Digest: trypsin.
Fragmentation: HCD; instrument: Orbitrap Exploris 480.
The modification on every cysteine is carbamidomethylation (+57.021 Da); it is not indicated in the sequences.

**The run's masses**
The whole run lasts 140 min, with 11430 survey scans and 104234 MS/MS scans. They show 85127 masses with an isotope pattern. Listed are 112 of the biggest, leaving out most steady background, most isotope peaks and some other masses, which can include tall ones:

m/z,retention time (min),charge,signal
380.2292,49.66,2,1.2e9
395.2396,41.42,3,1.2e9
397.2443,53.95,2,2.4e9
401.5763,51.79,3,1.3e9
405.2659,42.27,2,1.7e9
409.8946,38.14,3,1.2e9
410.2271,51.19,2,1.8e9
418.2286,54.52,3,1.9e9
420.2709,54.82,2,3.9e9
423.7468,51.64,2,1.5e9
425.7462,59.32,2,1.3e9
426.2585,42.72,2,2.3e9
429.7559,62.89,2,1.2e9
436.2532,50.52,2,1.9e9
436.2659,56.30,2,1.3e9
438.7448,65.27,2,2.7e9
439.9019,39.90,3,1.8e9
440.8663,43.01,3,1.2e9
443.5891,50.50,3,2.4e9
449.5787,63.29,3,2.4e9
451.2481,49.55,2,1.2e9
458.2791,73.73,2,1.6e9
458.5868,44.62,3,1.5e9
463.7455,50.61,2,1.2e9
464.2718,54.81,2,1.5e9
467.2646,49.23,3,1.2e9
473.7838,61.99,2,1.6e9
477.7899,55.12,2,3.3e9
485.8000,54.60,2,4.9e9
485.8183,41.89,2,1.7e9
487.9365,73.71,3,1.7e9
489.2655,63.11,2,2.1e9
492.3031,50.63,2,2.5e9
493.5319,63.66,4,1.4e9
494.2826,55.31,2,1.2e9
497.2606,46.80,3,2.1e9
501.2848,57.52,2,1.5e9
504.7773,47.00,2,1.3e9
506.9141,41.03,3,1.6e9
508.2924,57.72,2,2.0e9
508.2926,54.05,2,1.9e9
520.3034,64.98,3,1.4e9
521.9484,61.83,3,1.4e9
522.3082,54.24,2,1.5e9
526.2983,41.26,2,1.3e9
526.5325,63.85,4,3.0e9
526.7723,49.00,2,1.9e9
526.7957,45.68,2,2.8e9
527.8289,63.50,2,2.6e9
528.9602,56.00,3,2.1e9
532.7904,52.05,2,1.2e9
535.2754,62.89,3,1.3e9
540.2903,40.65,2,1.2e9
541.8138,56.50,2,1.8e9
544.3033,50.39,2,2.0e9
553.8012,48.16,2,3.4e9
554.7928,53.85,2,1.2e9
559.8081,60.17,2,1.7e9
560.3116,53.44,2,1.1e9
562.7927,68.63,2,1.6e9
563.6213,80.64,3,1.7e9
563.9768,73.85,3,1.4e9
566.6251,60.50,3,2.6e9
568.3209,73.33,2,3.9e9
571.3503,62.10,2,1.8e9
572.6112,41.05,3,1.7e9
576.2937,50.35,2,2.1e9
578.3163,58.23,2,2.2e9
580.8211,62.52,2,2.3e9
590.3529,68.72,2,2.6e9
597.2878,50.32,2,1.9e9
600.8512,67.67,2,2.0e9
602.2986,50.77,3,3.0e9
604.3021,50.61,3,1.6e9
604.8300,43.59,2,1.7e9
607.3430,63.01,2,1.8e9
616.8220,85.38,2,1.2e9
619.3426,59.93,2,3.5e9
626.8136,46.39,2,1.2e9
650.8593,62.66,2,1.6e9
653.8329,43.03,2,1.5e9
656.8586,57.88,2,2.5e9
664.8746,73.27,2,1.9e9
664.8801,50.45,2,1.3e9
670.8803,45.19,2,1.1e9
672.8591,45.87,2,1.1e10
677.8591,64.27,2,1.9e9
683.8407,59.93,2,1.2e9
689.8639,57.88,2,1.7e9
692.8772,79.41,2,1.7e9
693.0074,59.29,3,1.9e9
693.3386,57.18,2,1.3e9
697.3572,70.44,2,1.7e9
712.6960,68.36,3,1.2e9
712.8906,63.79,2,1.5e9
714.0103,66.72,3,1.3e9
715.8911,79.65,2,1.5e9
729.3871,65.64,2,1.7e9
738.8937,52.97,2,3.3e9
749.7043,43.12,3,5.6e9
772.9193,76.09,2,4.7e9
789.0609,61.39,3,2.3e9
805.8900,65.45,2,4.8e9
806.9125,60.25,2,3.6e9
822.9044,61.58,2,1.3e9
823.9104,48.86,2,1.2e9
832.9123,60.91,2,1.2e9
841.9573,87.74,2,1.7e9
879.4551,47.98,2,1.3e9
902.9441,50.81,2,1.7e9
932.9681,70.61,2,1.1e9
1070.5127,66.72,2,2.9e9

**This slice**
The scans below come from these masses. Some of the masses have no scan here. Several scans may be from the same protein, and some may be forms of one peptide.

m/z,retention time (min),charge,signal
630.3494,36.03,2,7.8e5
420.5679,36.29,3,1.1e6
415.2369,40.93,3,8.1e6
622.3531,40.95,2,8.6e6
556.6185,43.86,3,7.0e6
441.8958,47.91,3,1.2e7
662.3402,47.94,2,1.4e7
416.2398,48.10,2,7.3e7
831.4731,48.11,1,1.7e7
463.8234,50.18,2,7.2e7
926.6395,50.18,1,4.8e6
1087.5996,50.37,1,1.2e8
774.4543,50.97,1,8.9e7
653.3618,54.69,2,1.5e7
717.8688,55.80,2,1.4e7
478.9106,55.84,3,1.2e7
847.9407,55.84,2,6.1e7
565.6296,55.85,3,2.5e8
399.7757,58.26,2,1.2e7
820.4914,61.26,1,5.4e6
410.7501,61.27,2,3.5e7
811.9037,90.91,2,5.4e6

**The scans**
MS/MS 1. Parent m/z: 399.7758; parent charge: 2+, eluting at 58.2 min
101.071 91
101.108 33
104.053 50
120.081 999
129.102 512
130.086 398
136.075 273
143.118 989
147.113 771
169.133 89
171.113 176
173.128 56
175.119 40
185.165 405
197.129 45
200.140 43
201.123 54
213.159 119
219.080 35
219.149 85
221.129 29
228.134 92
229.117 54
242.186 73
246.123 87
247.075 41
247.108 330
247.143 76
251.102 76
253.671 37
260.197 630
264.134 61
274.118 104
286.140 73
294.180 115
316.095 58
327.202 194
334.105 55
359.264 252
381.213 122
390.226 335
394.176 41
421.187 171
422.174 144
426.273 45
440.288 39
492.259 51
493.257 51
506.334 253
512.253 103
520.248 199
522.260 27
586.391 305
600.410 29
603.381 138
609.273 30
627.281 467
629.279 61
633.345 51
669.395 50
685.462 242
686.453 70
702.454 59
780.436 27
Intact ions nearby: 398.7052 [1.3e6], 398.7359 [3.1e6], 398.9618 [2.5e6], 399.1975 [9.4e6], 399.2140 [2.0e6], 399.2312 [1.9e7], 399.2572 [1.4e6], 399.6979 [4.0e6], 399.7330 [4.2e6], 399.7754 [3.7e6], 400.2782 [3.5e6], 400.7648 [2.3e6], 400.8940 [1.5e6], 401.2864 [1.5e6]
Interpreted peaks:
y1 +K: 147.113
y2 +I: 260.197
y3 +V: 359.264
y5 +NI: 586.391
y6 +V: 685.462
b2 +IV: 213.159
b3 +N: 327.202
b4 +I: 440.288
y1-H2O: 129.102
y1-NH3: 130.086
y2-H2O: 242.186
a2: 185.165
VNIV internal: 426.273
Imm-K: 101.108
Top candidate: IVNIVIK
Conf.: fairly confident
Likely co-fragmented peptide: GLDMSFK, charge 2, m/z 399.20; its peaks: b2 171.113, b3 286.140, y2 294.180, y3 381.213, y4 512.253, y5 627.281

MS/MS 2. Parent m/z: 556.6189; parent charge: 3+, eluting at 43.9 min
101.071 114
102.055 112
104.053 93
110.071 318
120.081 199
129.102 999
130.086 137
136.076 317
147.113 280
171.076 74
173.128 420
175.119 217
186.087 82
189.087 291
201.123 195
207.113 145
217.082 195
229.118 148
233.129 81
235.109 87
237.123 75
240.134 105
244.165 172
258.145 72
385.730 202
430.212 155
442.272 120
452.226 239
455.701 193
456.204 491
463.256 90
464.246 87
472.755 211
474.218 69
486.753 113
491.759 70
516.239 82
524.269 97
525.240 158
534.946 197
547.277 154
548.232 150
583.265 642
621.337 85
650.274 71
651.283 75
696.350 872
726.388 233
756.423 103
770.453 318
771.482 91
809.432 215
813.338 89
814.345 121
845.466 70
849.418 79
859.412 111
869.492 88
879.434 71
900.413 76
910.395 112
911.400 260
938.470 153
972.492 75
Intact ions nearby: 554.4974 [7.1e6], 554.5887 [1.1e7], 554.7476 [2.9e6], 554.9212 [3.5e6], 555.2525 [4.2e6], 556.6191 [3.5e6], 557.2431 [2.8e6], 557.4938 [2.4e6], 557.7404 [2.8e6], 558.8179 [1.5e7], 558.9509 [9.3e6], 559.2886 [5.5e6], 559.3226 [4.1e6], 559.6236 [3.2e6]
Interpreted peaks:
y1 +R: 175.119
y3 +NY: 452.226
y4 +M: 583.265
y5 +L: 696.350
y6 +I: 809.432
y7 +E: 938.470
y11 2+: 726.388
b2 +SE: 217.082
b4 +KE: 474.218
b7 +KQE: 859.412
b7 2+: 430.212
b8 +I: 972.492
b8 2+: 486.753
b4-H2O: 456.204
a2: 189.087
Imm-Q: 101.071
Imm-E: 102.055
Imm-M: 104.053
Imm-Y: 136.076
Top candidate: SEKEKQEILMNYR
Conf.: confident

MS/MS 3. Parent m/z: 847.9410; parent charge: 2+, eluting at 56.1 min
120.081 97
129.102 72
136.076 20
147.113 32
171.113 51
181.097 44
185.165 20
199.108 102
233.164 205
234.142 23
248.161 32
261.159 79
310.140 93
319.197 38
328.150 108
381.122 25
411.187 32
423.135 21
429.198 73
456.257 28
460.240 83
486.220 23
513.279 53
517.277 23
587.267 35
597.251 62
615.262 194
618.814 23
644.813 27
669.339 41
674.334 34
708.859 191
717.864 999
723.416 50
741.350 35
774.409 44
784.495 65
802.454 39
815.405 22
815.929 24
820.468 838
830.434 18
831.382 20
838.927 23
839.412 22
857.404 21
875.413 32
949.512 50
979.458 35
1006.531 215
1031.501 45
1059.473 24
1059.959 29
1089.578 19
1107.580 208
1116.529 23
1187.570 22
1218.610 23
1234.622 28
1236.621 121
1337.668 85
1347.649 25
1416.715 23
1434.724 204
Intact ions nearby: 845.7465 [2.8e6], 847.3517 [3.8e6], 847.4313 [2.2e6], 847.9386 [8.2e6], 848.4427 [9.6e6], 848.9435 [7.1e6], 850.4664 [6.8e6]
Interpreted peaks:
y1 +K: 147.113
y2 +T: 248.161
y3 +A: 319.197
y4 +H: 456.257
y5 +G: 513.279
y7 +PL: 723.416
y8 +P: 820.468
y9 +E: 949.512
y10 +G: 1006.531
y11 +T: 1107.580
y12 +E: 1236.621
y12 2+: 618.814
y13 +T: 1337.668
y13 2+: 669.339
y14 +P: 1434.724
y14 2+: 717.864
y15 2+ +L: 774.409
b2 +FL: 261.159
b8: 875.413
y1-H2O: 129.102
y8-H2O: 802.454
y11-H2O: 1089.578
y12-H2O: 1218.610
y14-H2O: 1416.715
y14-H2O 2+: 708.859
b8-H2O: 857.404
a2: 233.164
LG internal: 171.113
PT-H2O internal: 181.097
PT internal: 199.108
PTE-H2O internal: 310.140
PTE internal: 328.150
PTET internal: 429.198
PTETG internal: 486.220
PTETGE internal: 615.262
Imm-F: 120.081
Top candidate: FLPTETGEPPLGHATK
Conf.: confident

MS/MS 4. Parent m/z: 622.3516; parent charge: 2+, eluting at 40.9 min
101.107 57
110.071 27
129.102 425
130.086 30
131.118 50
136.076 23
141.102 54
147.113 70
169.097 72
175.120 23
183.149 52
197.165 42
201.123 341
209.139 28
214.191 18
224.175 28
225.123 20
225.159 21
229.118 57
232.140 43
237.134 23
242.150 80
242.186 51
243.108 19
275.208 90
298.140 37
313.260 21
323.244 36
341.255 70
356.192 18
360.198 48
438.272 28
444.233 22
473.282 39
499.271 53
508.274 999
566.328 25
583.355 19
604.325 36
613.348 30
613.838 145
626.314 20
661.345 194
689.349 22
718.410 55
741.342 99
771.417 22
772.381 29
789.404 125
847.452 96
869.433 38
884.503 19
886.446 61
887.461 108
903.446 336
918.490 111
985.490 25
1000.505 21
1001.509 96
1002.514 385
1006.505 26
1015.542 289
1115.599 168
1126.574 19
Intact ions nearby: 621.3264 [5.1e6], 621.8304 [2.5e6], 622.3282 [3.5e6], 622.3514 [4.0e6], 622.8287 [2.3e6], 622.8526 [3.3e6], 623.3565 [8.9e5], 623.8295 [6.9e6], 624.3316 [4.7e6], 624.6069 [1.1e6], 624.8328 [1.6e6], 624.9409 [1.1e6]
Interpreted peaks:
y1 +R: 175.120
y2 +G: 232.140
y3 +Q: 360.198
y4 +I: 473.282
y5 +M: 604.325
y6 +G: 661.345
y7 +Q: 789.404
y8 +N: 903.446
y9 +V: 1002.514
y10 +L: 1115.599
b2 +KL: 242.186
b3 +V: 341.255
b5 +NQ: 583.355
b7 +GM: 771.417
b8 +I: 884.503
y7-NH3: 772.381
y9-NH3: 985.490
b2-H2O: 224.175
b2-NH3: 225.159
b3-H2O: 323.244
b4-NH3: 438.272
b5-NH3: 566.328
a1: 101.107
a2: 214.191
a3: 313.260
parent-H2O 2+: 613.348
parent-NH3 2+: 613.838
Top candidate: KLVNQGMIQGR
Conf.: confident
Likely co-fragmented peptide: DIPAETNIDKK, charge 2, m/z 622.33; its peaks: y1 147.113, b2 229.118, y2 275.208, y6 718.410, b7 741.342, y7 847.452, y8 918.490, y9 1015.542

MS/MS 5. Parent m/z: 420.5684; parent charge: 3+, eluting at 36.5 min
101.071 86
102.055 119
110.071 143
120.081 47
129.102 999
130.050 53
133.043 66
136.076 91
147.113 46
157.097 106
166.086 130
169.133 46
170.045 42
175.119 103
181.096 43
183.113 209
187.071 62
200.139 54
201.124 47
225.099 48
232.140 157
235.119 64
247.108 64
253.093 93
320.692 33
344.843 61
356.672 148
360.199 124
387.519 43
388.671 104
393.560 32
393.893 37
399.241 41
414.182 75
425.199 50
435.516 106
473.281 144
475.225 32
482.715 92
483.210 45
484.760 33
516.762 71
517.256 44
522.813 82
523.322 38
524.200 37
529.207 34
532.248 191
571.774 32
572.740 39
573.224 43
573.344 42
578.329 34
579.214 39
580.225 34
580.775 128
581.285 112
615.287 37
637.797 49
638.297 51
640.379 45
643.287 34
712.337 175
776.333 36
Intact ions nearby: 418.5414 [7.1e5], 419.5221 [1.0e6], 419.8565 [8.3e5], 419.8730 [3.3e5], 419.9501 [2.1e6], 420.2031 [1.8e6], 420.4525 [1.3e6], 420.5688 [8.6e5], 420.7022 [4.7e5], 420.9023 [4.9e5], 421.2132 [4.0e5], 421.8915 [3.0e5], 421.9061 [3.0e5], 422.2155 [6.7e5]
Against scan 4, the neutral mass is about 15.99 Da heavier. Shared peaks include that scan's y1, y2, y3 and y4.
Interpreted peaks:
y1 +R: 175.119
y2 +G: 232.140
y3 +Q: 360.199
y4 +I: 473.281
b6: 640.379
b6 2+: 320.692
Imm-Q: 101.071
Top candidate: KLVNQGM[+15.9949]IQGR
Conf.: fairly confident

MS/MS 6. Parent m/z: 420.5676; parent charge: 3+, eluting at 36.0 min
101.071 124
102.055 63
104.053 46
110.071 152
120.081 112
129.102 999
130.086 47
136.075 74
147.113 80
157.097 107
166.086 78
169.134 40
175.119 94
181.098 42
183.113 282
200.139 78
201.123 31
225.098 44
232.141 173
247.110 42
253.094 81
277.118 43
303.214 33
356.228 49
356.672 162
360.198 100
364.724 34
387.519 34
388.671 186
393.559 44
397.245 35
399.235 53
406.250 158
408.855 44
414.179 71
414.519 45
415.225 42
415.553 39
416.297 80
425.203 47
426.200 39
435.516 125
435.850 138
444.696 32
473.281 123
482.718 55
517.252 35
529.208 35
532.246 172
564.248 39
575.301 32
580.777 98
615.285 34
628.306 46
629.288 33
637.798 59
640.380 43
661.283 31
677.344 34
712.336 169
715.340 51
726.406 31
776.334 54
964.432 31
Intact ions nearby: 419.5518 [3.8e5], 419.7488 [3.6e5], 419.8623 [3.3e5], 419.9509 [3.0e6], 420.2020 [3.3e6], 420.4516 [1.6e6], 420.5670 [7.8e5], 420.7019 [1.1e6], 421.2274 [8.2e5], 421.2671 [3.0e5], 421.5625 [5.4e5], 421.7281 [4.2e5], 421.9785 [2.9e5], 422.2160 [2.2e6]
Same precursor as scan 5. Shared peaks include that scan's b6, y1, y2, y3 and y4.
Interpreted peaks:
y1 +R: 175.119
y2 +G: 232.141
y3 +Q: 360.198
y4 +I: 473.281
y6 +GM[+15.9949]: 677.344
b6: 640.380
parent-CH4SO 3+: 399.235
Imm-Q: 101.071
Imm-M: 104.053
Top candidate: KLVNQGM[+15.9949]IQGR
Conf.: fairly confident

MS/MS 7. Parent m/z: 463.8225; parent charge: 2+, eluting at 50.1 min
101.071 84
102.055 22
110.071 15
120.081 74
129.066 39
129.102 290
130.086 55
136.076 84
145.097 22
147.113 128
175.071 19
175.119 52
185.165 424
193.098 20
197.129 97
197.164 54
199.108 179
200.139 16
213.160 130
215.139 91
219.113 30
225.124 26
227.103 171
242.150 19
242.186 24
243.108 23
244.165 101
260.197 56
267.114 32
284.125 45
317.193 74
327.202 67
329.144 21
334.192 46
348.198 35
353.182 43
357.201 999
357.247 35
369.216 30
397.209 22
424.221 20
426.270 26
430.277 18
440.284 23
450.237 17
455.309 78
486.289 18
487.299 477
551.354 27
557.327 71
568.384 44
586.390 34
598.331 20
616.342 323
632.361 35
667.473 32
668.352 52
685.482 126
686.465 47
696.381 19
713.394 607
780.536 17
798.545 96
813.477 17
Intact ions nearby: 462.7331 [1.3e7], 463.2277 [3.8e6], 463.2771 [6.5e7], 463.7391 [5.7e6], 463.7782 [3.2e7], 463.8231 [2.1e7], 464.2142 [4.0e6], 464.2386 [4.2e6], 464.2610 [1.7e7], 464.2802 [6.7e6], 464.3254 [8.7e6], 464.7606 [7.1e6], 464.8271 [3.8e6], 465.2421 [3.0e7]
Relative to scan 1, the neutral mass is about 128.09 Da heavier. Shared peaks include scan 1's y1, y2 and y5. Moved by the same mass: that scan's b4 to 568.384 (b5 here).
Interpreted peaks:
y1 +K: 147.113
y2 +I: 260.197
y5 +NIV: 586.390
y7 +IV: 798.545
b2 +KI: 242.186
b5 +VNI: 568.384
b7 +VI: 780.536
y1-H2O: 129.102
y1-NH3: 130.086
b5-NH3: 551.354
parent-NH3 2+: 455.309
Top candidate: KIVNIVIK
Conf.: fairly confident
Likely co-fragmented peptide: LVPEGIAAR, charge 2, m/z 463.28; its peaks: y1 175.119, b2 213.160, y3 317.193, y4 430.277, y5 487.299, y6 616.342, y7 713.394

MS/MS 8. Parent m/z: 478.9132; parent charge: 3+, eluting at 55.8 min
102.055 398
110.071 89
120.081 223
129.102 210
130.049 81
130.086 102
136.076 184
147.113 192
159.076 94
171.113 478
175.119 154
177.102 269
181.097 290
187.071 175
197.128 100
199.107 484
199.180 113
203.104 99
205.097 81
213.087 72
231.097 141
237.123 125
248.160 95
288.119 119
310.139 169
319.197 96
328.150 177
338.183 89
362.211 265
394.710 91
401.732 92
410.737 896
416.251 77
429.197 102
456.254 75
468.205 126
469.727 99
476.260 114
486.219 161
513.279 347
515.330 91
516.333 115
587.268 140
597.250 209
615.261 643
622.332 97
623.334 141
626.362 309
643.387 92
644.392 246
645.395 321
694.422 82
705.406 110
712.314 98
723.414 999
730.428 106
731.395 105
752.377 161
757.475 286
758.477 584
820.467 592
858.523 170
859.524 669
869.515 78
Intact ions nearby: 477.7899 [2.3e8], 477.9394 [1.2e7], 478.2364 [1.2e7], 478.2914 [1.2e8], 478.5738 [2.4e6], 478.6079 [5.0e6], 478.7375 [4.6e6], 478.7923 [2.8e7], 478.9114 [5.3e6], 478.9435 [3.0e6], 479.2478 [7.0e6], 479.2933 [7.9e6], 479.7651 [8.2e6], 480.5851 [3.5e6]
Relative to scan 3, this peptide measures about 260.15 Da lighter. The two peak together, so the shorter may have broken off the longer in the ion source. The peaks in common include scan 3's y1, y2, y3, y4, y5, y7 and y8. Moved by the same mass: that scan's b8 to 615.261 (b6 here).
Interpreted peaks:
y1 +K: 147.113
y2 +T: 248.160
y3 +A: 319.197
y4 +H: 456.254
y5 +G: 513.279
y6 +L: 626.362
y7 +P: 723.414
y7 2+: 362.211
y8 +P: 820.467
y8 2+: 410.737
b2 +PT: 199.107
b3 +E: 328.150
b4 +T: 429.197
b5 +G: 486.219
b6 +E: 615.261
b7 +P: 712.314
y1-H2O: 129.102
y1-NH3: 130.086
y7-H2O: 705.406
y8-H2O 2+: 401.732
b2-H2O: 181.097
b3-H2O: 310.139
b5-H2O: 468.205
b6-H2O: 597.250
a2: 171.113
a6: 587.268
TG internal: 159.076
GE internal: 187.071
TE-CO internal: 203.104
TE-H2O internal: 213.087
TE internal: 231.097
ETG internal: 288.119
PLGHA internal: 476.260
Imm-E: 102.055
Imm-H: 110.071
Top candidate: PTETGEPPLGHATK
Conf.: confident

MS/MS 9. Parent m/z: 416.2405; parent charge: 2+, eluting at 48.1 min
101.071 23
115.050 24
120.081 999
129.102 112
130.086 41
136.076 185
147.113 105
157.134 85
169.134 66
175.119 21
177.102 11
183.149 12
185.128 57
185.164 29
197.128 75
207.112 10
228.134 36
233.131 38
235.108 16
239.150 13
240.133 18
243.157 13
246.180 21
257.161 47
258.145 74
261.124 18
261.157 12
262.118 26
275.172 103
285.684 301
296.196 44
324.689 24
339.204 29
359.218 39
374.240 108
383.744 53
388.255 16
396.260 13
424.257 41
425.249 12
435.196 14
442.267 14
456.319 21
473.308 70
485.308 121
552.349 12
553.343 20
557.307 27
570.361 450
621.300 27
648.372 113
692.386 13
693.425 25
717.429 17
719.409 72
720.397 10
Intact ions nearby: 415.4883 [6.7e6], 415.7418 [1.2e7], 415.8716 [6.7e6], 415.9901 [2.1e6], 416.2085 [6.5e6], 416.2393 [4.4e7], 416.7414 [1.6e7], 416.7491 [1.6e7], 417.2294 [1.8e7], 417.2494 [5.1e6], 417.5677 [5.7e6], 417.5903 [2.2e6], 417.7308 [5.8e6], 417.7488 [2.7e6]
Interpreted peaks:
y1 +K: 147.113
y2 +Q: 275.172
y3 +V: 374.240
y4 +V: 473.308
y5 +P: 570.361
y5 2+: 285.684
y6 +F: 717.429
y6 2+: 359.218
b2 +GG: 115.050
b3 +F: 262.118
b6 +PVV: 557.307
y1-H2O: 129.102
y1-NH3: 130.086
y2-H2O: 257.161
y2-NH3: 258.145
PV-CO internal: 169.134
PV internal: 197.128
VQ internal: 228.134
PVV internal: 296.196
PVVQ internal: 424.257
Imm-Q: 101.071
Imm-F: 120.081
Top candidate: GGFPVVQK
Conf.: confident
Likely co-fragmented peptide: LAYPIQK, charge 2, m/z 416.75; its peaks: b2 185.128, y3 388.255, y4 485.308, y5 648.372, y6 719.409

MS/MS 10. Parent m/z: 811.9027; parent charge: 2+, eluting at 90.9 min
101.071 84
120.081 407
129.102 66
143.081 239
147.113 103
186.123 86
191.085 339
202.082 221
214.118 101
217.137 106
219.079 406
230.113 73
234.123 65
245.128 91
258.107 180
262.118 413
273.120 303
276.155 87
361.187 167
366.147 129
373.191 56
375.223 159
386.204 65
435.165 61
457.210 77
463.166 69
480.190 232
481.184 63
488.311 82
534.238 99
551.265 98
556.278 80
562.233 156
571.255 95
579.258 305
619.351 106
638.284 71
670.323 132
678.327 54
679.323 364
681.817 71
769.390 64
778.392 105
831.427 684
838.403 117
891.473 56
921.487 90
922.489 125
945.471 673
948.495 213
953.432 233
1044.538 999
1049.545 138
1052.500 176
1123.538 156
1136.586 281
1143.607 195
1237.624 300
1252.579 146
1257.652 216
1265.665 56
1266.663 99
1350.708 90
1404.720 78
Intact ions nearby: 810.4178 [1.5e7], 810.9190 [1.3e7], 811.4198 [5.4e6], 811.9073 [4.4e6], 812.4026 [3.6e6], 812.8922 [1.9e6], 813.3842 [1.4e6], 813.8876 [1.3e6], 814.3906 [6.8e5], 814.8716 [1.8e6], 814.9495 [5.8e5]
Interpreted peaks:
y1 +K: 147.113
y2 +E: 276.155
y3 +V: 375.223
y4 +I: 488.311
y5 +M: 619.351
y7 +PD: 831.427
y8 +N: 945.471
y9 +V: 1044.538
y10 +V: 1143.607
y11 +N: 1257.652
y12 +F: 1404.720
b2 +SM: 219.079
b3 +F: 366.147
b4 +N: 480.190
b5 +V: 579.258
b6 +V: 678.327
y1-H2O: 129.102
b4-NH3: 463.166
b5-NH3: 562.233
a2: 191.085
a5: 551.265
NV-CO internal: 186.123
NV internal: 214.118
FN-CO internal: 234.123
FN internal: 262.118
FNV internal: 361.187
PDMI internal: 457.210
PDMIV internal: 556.278
Imm-F: 120.081
Top candidate: SMFNVVNPDMIVEK
Conf.: confident

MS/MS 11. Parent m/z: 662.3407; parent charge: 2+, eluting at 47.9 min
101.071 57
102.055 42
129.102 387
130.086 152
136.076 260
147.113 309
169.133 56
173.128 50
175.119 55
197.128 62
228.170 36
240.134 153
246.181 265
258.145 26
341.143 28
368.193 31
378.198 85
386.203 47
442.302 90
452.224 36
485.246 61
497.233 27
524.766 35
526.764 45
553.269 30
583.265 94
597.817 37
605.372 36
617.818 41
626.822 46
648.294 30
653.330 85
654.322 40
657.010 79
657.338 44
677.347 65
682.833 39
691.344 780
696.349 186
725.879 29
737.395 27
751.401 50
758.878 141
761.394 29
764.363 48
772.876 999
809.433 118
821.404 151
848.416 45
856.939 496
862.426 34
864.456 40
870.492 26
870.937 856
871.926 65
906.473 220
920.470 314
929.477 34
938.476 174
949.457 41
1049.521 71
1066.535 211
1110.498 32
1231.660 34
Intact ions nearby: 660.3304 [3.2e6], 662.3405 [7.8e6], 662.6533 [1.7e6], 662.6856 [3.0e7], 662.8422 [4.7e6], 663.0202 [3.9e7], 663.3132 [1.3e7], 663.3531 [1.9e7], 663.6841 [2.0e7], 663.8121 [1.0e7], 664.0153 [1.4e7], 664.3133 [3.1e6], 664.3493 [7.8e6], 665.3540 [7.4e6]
Against scan 2, this peptide measures about 344.17 Da lighter. Shared peaks include scan 2's y1, y3, y4, y5, y6 and y7.
Interpreted peaks:
y1 +R: 175.119
y3 +NY: 452.224
y4 +M: 583.265
y5 +L: 696.349
y6 +I: 809.433
y7 +E: 938.476
y8 +Q: 1066.535
y9 2+ +K: 597.817
b2 +EK: 258.145
b3 +Q: 386.203
y7-H2O: 920.470
y8-H2O 2+: 524.766
b2-H2O: 240.134
b3-H2O: 368.193
b4-H2O: 497.233
a1: 102.055
parent-H2O 2+: 653.330
Imm-Q: 101.071
Imm-Y: 136.076
Top candidate: EKQEILMNYR
Conf.: confident

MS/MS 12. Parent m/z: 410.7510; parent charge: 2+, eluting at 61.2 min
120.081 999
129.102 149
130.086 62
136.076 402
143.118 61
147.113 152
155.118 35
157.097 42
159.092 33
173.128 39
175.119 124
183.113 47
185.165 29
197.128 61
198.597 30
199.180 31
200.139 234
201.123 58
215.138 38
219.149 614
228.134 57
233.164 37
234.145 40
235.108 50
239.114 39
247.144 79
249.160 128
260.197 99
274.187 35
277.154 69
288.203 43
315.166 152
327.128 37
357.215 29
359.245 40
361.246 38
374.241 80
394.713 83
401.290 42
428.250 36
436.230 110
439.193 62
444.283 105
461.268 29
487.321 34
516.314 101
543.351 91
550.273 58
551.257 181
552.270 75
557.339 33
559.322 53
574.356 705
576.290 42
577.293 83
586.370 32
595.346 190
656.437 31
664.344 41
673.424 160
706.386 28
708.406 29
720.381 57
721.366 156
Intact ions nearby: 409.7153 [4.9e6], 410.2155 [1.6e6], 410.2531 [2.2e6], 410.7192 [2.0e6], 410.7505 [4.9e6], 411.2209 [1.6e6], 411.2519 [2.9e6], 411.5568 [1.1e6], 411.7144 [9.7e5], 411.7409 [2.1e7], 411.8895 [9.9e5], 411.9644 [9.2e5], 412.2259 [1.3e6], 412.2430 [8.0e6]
Interpreted peaks:
y1 +K: 147.113
y2 +L: 260.197
y3 +N: 374.241
y4 +L: 487.321
y5 +S: 574.356
y6 +V: 673.424
b2 +FV: 247.144
y1-H2O: 129.102
y1-NH3: 130.086
y3-NH3: 357.215
a2: 219.149
SL-CO internal: 173.128
SL-H2O internal: 183.113
LN-CO internal: 200.139
SL internal: 201.123
LN internal: 228.134
SLN internal: 315.166
SLNL internal: 428.250
Imm-F: 120.081
Top candidate: FVSLNLK
Conf.: confident

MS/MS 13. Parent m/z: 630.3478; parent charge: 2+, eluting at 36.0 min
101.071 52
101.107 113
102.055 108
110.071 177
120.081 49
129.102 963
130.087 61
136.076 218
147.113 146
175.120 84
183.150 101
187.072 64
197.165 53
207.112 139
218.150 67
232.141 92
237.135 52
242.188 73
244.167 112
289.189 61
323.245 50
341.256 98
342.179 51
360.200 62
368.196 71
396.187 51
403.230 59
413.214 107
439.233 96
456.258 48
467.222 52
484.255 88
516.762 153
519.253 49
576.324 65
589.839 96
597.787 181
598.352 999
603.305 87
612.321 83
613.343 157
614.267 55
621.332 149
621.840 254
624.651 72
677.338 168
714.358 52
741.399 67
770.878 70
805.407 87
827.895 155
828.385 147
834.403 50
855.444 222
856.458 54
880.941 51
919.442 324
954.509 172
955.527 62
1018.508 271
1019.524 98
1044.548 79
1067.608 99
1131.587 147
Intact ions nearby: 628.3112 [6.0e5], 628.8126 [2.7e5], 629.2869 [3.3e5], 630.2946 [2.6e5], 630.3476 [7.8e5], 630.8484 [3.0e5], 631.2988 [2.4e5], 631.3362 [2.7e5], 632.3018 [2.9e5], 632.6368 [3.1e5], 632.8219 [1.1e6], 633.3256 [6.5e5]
Same neutral mass as scan 6, at another charge and at about the same time. Shared peaks include scan 6's y1, y2, y3 and y6.
Interpreted peaks:
y1 +R: 175.120
y2 +G: 232.141
y3 +Q: 360.200
y6 +GM[+15.9949]I: 677.338
y7 +Q: 805.407
y8 +N: 919.442
y9 +V: 1018.508
y10 +L: 1131.587
b2 +KL: 242.188
b3 +V: 341.256
y4-NH3: 456.258
y6-CH4SO: 613.343
y7-CH4SO: 741.399
y8-CH4SO: 855.444
y9-CH4SO: 954.509
b3-H2O: 323.245
a1: 101.107
parent-CH4SO 2+: 598.352
parent-NH3 2+: 621.840
VNQ internal: 342.179
Imm-Q: 101.071
Top candidate: KLVNQGM[+15.9949]IQGR
Conf.: confident

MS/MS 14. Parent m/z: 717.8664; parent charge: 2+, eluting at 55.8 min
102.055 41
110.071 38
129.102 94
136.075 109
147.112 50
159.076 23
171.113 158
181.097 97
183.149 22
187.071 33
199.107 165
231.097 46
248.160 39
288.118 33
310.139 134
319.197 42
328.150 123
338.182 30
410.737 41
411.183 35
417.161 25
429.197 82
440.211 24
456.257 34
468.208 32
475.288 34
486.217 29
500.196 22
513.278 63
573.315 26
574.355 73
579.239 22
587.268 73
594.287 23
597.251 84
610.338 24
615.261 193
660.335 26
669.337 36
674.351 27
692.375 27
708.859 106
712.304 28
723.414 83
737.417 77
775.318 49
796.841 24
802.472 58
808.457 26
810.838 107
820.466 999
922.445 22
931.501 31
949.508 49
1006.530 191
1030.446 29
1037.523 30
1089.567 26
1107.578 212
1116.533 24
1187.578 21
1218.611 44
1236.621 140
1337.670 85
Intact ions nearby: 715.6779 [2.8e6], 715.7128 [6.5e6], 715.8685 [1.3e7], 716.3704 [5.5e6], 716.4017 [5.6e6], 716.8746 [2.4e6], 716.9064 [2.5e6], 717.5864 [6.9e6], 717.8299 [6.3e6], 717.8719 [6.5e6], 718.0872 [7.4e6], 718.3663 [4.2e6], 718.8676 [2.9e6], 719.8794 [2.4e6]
The same neutral mass as scan 8, in a different charge state and at about the same time. The peaks in common include scan 8's y1, y2, y3, y4, y5, y7, y8 and y8 2+.
Interpreted peaks:
y1 +K: 147.112
y2 +T: 248.160
y3 +A: 319.197
y4 +H: 456.257
y5 +G: 513.278
y7 +PL: 723.414
y8 +P: 820.466
y8 2+: 410.737
y9 +E: 949.508
y10 +G: 1006.530
y11 +T: 1107.578
y12 +E: 1236.621
y13 +T: 1337.670
y13 2+: 669.337
b2 +PT: 199.107
b3 +E: 328.150
b4 +T: 429.197
b5 +G: 486.217
b6 +E: 615.261
b9 +PPL: 922.445
b11 +GH: 1116.533
b12 +A: 1187.578
b12 2+: 594.287
y1-H2O: 129.102
y9-H2O: 931.501
y11-H2O: 1089.567
y12-H2O: 1218.611
y13-H2O 2+: 660.335
b2-H2O: 181.097
b3-H2O: 310.139
b4-H2O: 411.183
b5-H2O: 468.208
b6-H2O: 597.251
a2: 171.113
a6: 587.268
parent-H2O 2+: 708.859
TG internal: 159.076
GE internal: 187.071
TE internal: 231.097
ETG internal: 288.118
ETGE internal: 417.161
PPLGHA internal: 573.315
Imm-E: 102.055
Imm-H: 110.071
Top candidate: PTETGEPPLGHATK
Conf.: confident

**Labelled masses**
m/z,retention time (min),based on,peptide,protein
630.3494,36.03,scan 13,KLVNQGM[+15.9949]IQGR,leuS
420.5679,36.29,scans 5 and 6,KLVNQGM[+15.9949]IQGR,leuS
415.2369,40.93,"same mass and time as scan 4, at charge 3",KLVNQGMIQGR,leuS
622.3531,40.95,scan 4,KLVNQGMIQGR,leuS
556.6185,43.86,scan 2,SEKEKQEILMNYR,leuS
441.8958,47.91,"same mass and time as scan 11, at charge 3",EKQEILMNYR,leuS
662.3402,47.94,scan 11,EKQEILMNYR,leuS
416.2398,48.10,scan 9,GGFPVVQK,leuS
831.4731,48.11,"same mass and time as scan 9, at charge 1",GGFPVVQK,leuS
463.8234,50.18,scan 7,KIVNIVIK,leuS
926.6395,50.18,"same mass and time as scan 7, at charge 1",KIVNIVIK,leuS
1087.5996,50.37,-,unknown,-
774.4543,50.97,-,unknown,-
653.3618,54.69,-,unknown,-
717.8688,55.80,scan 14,PTETGEPPLGHATK,leuS
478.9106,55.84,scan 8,PTETGEPPLGHATK,leuS
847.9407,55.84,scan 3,FLPTETGEPPLGHATK,leuS
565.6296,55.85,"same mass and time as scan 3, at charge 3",FLPTETGEPPLGHATK,leuS
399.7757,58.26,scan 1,IVNIVIK,leuS
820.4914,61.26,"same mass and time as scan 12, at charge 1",FVSLNLK,leuS
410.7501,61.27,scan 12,FVSLNLK,leuS
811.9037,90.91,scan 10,SMFNVVNPDMIVEK,leuS

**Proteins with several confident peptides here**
- Scans 1, 2, 3, 4, 5, 6, 7, 8, 9, 10, 11, 12, 13 and 14: 10 peptides of Leucine--tRNA ligase (leuS, A0A412YBR2, Bacteroides intestinalis). These scans cover residues 191-203, 235-242, 537-552, 653-663, 676-682, 738-751 and 954-961 of its 961 residues.